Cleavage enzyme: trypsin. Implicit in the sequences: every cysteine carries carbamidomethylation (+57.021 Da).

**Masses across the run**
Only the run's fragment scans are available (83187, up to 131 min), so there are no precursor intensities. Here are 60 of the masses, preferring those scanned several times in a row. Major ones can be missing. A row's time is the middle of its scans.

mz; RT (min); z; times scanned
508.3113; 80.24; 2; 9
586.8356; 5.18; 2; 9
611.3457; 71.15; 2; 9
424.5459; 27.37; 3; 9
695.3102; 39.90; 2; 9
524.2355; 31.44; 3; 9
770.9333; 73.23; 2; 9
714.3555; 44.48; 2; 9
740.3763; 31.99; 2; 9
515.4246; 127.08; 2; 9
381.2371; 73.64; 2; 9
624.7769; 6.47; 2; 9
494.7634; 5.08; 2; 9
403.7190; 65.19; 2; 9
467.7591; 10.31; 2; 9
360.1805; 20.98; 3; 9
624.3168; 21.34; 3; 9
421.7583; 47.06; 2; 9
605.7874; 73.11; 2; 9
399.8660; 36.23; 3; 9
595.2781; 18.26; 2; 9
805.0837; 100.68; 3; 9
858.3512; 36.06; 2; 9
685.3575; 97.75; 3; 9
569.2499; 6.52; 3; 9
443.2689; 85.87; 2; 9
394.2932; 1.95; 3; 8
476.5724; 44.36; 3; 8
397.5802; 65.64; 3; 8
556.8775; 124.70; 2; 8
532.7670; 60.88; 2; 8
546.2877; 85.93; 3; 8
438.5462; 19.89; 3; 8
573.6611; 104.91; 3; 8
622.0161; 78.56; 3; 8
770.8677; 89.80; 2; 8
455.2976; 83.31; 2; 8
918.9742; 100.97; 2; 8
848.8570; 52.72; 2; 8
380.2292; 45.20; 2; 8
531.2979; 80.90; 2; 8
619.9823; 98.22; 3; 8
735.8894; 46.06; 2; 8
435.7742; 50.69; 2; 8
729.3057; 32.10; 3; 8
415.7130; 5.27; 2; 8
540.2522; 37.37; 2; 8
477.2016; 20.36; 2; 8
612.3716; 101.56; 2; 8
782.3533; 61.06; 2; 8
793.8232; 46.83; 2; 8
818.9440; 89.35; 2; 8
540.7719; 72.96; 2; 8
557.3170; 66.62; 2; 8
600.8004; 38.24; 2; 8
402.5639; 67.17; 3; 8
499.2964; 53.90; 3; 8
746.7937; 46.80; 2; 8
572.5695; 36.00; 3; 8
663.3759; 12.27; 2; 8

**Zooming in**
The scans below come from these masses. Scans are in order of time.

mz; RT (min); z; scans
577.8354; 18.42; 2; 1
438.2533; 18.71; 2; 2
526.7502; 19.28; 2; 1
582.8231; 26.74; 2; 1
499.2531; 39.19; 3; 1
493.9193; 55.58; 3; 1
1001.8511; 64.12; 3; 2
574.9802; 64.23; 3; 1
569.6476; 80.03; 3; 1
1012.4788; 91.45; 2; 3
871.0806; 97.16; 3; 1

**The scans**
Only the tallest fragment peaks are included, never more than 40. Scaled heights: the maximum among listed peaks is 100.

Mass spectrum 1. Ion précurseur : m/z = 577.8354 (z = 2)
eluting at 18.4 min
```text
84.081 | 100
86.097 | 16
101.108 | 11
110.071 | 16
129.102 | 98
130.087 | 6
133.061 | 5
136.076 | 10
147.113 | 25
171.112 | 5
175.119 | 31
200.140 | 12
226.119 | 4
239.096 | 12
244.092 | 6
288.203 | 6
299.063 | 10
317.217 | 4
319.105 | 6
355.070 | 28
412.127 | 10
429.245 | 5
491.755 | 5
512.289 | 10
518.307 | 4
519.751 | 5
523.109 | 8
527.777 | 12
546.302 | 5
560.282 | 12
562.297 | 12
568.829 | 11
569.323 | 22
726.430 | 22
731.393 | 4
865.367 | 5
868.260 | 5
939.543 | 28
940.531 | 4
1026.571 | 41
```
Peptide call: KSGGVTISHLR
Reliability: good, 95%
Could also be: none in contention
Peak assignments: K-17 immonium = 84.08, y10 = 1026.57, y1 = 175.12, y9 = 939.54, y6 = 726.43, precursor-17^2 = 569.32, H immonium = 110.07, L/I immonium = 86.10, precursor-18^2 = 568.83, a1 = 101.11, y4 = 512.29, y2 = 288.20, b5 = 429.25

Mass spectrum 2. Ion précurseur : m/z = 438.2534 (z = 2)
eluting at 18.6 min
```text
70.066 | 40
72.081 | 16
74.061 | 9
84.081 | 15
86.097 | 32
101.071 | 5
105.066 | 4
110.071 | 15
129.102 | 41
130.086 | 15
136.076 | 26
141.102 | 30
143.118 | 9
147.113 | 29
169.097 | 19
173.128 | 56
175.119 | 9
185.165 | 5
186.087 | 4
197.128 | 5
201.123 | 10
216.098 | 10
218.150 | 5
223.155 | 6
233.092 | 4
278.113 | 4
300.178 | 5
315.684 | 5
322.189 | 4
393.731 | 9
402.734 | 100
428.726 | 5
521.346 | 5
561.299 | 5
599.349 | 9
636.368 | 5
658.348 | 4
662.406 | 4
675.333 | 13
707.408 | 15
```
Peptide call: APADKFVK
Reliability: firm, 99%
Could also be: none in contention
Peak assignments: y7^2 = 402.73, y1-18 = 129.10, P immonium = 70.07, a2 = 141.10, y1 = 147.11, b2 = 169.10, V immonium = 72.08, K-17 immonium = 84.08, y6 = 707.41, y1-17 = 130.09, y7-18^2 = 393.73, y5 = 636.37, y4 = 521.35

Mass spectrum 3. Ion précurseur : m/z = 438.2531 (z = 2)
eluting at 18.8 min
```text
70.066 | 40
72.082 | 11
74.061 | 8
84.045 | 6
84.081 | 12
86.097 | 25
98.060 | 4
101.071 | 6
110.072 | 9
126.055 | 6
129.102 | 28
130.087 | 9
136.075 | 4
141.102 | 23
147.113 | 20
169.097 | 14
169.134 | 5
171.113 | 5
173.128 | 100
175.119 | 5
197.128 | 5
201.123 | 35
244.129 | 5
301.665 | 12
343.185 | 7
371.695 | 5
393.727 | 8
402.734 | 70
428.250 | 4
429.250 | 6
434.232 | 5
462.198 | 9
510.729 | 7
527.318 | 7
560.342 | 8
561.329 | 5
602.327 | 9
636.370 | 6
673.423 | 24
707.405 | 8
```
Same precursor as scan 2 and at about the same time. The peaks in common include scan 2's b2, y1, y5, y6 and y7^2.
Peptide call: APADKFVK
Reliability: firm, 99%
Could also be: none in contention
Peak assignments: y7^2 = 402.73, P immonium = 70.07, y1-18 = 129.10, a2 = 141.10, y1 = 147.11, b2 = 169.10, K-17 immonium = 84.08, V immonium = 72.08, y1-17 = 130.09, y6 = 707.41, y7-18^2 = 393.73, y5 = 636.37, precursor-18^2 = 429.25

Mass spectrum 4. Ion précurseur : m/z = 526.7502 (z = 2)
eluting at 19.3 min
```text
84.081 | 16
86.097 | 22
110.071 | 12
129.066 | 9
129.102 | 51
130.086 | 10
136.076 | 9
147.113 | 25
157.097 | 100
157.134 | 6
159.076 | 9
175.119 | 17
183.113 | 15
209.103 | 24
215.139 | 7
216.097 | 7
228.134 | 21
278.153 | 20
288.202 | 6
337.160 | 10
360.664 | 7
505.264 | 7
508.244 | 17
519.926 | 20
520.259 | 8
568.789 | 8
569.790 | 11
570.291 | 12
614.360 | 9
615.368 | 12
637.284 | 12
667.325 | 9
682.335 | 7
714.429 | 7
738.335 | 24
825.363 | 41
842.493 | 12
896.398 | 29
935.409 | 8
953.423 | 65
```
Peptide call: VGASTETEMK
Reliability: firm, 99%
Could also be: none in contention
Peak assignments: b2 = 157.10, y9 = 953.42, a2 = 129.10, y7 = 825.36, y8 = 896.40, y1 = 147.11, y6 = 738.34, b3 = 228.13, y2 = 278.15, y4 = 508.24, K-17 immonium = 84.08, y5 = 637.28, y1-17 = 130.09, int. AS = 159.08, int. GA = 129.07, y9-18 = 935.41, int. GAS = 216.10, y6-18^2 = 360.66

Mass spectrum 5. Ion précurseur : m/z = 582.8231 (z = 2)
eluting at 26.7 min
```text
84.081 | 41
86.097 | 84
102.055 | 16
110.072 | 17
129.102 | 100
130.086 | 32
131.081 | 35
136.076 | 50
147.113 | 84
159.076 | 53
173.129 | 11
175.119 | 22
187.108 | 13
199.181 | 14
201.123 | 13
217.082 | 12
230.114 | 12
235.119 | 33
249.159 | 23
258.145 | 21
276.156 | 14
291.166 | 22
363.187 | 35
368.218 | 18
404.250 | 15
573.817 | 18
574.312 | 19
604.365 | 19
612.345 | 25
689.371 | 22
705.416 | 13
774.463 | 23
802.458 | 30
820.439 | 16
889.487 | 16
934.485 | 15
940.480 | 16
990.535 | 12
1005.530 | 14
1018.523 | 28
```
Peptide call: LRAQYGISEK
Reliability: good, 90%
Could also be: none in contention
Peak assignments: y1-18 = 129.10, L/I immonium = 86.10, y1 = 147.11, Y immonium = 136.08, K-17 immonium = 84.08, y3 = 363.19, y1-17 = 130.09, b7 = 802.46, b9 = 1018.52, a7 = 774.46, b6 = 689.37, y2-18 = 258.15, precursor-17^2 = 574.31, precursor-18^2 = 573.82, b8 = 889.49, E immonium = 102.06, y2 = 276.16, int. IS = 201.12, int. SE = 217.08, a9 = 990.54, int. IS-28 = 173.13

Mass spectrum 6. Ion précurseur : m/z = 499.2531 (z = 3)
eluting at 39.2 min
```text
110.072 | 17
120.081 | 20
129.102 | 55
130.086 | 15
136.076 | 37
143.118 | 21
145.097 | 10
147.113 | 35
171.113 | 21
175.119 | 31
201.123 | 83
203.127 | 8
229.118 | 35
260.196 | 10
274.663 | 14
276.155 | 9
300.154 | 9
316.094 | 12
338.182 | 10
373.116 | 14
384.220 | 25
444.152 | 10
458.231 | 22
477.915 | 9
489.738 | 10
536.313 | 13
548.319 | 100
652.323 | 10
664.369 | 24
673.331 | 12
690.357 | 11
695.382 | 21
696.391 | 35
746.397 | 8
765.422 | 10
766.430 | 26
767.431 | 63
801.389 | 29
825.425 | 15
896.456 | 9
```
Peptide call: KPGFEGGQM[Oxidation]PLYR
Reliability: good, 90%
Could also be: none in contention
Peak assignments: y4 = 548.32, Y immonium = 136.08, y1 = 175.12, b8 = 801.39, F immonium = 120.08, y4^2 = 274.66, b7 = 673.33, y2 = 338.18, precursor-64^3 = 477.92

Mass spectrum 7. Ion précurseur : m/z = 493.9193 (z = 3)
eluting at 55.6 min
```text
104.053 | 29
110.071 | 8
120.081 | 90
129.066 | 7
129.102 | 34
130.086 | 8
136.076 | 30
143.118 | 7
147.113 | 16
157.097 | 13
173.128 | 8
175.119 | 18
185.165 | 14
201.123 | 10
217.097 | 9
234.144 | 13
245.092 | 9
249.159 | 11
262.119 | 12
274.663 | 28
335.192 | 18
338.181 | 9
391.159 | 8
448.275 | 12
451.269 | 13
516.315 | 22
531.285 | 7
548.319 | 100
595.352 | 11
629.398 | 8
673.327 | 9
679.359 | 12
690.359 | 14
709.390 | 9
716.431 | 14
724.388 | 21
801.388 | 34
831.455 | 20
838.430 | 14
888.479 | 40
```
Against scan 6, the neutral mass is about 16.00 Da lighter. Shared peaks include scan 6's b7, b8, y1, y2, y4 and y4^2.
Peptide call: KPGFEGGQMPLYR
Reliability: firm, 99%
Could also be: none in contention
Peak assignments: y4 = 548.32, F immonium = 120.08, b8 = 801.39, Y immonium = 136.08, M immonium = 104.05, y4^2 = 274.66, y1 = 175.12, y3 = 451.27, y5 = 679.36, b7 = 673.33, y2 = 338.18, int. GFEG = 391.16

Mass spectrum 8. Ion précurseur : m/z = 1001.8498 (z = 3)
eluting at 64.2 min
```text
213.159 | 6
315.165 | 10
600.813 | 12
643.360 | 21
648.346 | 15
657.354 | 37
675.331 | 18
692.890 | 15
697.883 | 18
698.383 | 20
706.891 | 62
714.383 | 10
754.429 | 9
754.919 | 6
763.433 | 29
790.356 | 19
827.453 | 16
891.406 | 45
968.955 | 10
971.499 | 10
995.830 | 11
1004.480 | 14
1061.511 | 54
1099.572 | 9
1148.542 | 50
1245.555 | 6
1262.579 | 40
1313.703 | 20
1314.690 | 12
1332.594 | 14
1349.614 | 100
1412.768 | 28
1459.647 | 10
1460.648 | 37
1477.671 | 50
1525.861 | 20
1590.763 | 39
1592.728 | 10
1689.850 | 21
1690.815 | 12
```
Peptide call: AKDLGTQKEQTIVIQSNSGLTDEEIER selected as M+1
Reliability: firm, 99%
Could also be: none in contention
Peak assignments: y12 = 1349.61, b13^2 = 706.89, y9 = 1061.51, y13 = 1477.67, y10 = 1148.54, y7 = 891.41, y11 = 1262.58, y14 = 1590.76, y13-17 = 1460.65, b12^2 = 657.35, b14^2 = 763.43, b13 = 1412.77, y15 = 1689.85, b12 = 1313.70, b13-17^2 = 698.38, b14 = 1525.86, y6 = 790.36, y5 = 675.33, b13-18^2 = 697.88, b15^2 = 827.45, b12-18^2 = 648.35, y12-17 = 1332.59, y8 = 1004.48, b11^2 = 600.81, precursor-17^3 = 995.83, b9 = 971.50, b3 = 315.17, b7 = 714.38, y13-18 = 1459.65, b10 = 1099.57, b14-18^2 = 754.43, int. IV = 213.16, b14-17^2 = 754.92, y11-17 = 1245.56

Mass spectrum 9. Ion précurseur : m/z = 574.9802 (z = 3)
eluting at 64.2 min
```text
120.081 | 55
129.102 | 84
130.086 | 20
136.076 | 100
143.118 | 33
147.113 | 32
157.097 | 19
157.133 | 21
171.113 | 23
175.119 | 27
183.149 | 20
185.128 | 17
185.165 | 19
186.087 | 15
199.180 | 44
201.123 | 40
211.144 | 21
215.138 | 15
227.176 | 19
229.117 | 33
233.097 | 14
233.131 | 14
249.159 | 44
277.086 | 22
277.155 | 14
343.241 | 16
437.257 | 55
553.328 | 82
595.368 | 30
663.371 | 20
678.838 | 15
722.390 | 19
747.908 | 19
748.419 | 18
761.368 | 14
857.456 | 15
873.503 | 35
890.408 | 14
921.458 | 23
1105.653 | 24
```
Peptide call: VEM[Oxidation]ELPGDKIGLHLR
Reliability: good, 90%
Could also be: none in contention
Peak assignments: y10^2 = 553.33, a2 = 201.12, b2 = 229.12, y5 = 595.37, y1 = 175.12, y10 = 1105.65, y13^2 = 747.91

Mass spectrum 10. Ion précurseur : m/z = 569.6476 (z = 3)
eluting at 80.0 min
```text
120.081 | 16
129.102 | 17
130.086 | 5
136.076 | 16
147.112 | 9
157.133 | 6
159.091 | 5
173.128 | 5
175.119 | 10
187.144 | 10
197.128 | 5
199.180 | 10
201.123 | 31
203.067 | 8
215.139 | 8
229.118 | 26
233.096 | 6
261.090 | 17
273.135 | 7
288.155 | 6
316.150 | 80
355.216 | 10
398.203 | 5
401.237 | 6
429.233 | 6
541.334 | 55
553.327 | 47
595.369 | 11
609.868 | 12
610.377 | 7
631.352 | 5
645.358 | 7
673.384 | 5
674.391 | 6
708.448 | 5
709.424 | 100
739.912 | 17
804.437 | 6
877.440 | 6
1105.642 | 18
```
Compared with scan 9, this peptide measures about 16.00 Da lighter. The peaks in common include that scan's b2, y1, y5, y10 and y10^2. Moved by the same mass, divided by the ion's charge: that scan's y13^2 to 739.91.
Peptide call: VEMELPGDKIGLHLR
Reliability: firm, 99%
Could also be: none in contention
Peak assignments: y10^2 = 553.33, a2 = 201.12, b2 = 229.12, y10 = 1105.64, y13^2 = 739.91, y11^2 = 609.87, y5 = 595.37, y1 = 175.12, y14^2 = 804.44, y12^2 = 674.39, int. PGDK = 398.20, y6 = 708.45

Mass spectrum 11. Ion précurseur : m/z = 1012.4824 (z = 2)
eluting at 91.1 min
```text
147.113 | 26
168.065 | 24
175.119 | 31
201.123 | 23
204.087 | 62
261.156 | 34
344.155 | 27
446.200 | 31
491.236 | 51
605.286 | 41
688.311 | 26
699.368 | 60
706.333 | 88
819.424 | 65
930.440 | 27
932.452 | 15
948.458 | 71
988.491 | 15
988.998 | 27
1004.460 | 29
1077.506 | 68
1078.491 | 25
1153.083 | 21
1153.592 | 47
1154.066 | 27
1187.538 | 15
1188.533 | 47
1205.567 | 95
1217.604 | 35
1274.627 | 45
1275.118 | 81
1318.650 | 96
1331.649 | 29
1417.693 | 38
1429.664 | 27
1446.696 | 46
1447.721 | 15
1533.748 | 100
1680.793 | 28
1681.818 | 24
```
Peptide call: ASANFSQLQEELTNTENK
Reliability: firm, 99%
Could also be: none in contention
Peak assignments: b14 = 1533.75, b12 = 1318.65, b11 = 1205.57, y6 = 706.33, y8 = 948.46, y9 = 1077.51, y7 = 819.42, b11-17 = 1188.53, y12 = 1446.70, y5 = 605.29, y2 = 261.16, y14 = 1680.79, b4 = 344.16, b9-17 = 930.44, y12-17 = 1429.66, b7-18 = 688.31, y1 = 147.11, b11-18 = 1187.54

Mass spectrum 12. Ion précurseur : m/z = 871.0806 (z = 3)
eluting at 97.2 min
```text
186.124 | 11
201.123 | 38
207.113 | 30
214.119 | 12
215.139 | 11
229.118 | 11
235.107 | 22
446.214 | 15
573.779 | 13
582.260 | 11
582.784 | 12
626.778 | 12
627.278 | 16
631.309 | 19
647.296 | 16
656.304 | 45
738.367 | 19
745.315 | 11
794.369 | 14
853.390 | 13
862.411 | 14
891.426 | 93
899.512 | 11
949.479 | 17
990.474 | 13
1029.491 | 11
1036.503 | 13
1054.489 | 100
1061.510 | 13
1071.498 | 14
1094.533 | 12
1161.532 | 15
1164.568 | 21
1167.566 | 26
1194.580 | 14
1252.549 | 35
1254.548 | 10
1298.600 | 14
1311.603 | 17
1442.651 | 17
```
Peptide call: AYLTIHSYSQM[Oxidation]MIYPYSYAYK selected as M+2
Reliability: firm, 99%
Could also be: none in contention
Peak assignments: y8 = 1054.49, y7 = 891.43, b11^2 = 656.30, a2 = 207.11, y9 = 1167.57, b2 = 235.11, b10 = 1164.57, y5 = 631.31, b11 = 1311.60, b12 = 1442.65, b8 = 949.48, b11-18^2 = 647.30, y7^2 = 446.21, y6 = 794.37, y10 = 1298.60, b10-18^2 = 573.78, b9 = 1036.50, b10^2 = 582.78, int. LT = 215.14, int. PYSYAY = 745.32

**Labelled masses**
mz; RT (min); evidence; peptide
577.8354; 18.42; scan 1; KSGGVTISHLR
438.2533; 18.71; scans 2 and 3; APADKFVK
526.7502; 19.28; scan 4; VGASTETEMK
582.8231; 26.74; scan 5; LRAQYGISEK
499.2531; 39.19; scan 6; KPGFEGGQM[Oxidation]PLYR
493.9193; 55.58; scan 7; KPGFEGGQMPLYR
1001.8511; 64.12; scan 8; AKDLGTQKEQTIVIQSNSGLTDEEIER selected as M+1
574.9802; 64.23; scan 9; VEM[Oxidation]ELPGDKIGLHLR
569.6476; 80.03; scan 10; VEMELPGDKIGLHLR
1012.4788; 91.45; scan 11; ASANFSQLQEELTNTENK
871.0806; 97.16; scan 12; AYLTIHSYSQM[Oxidation]MIYPYSYAYK selected as M+2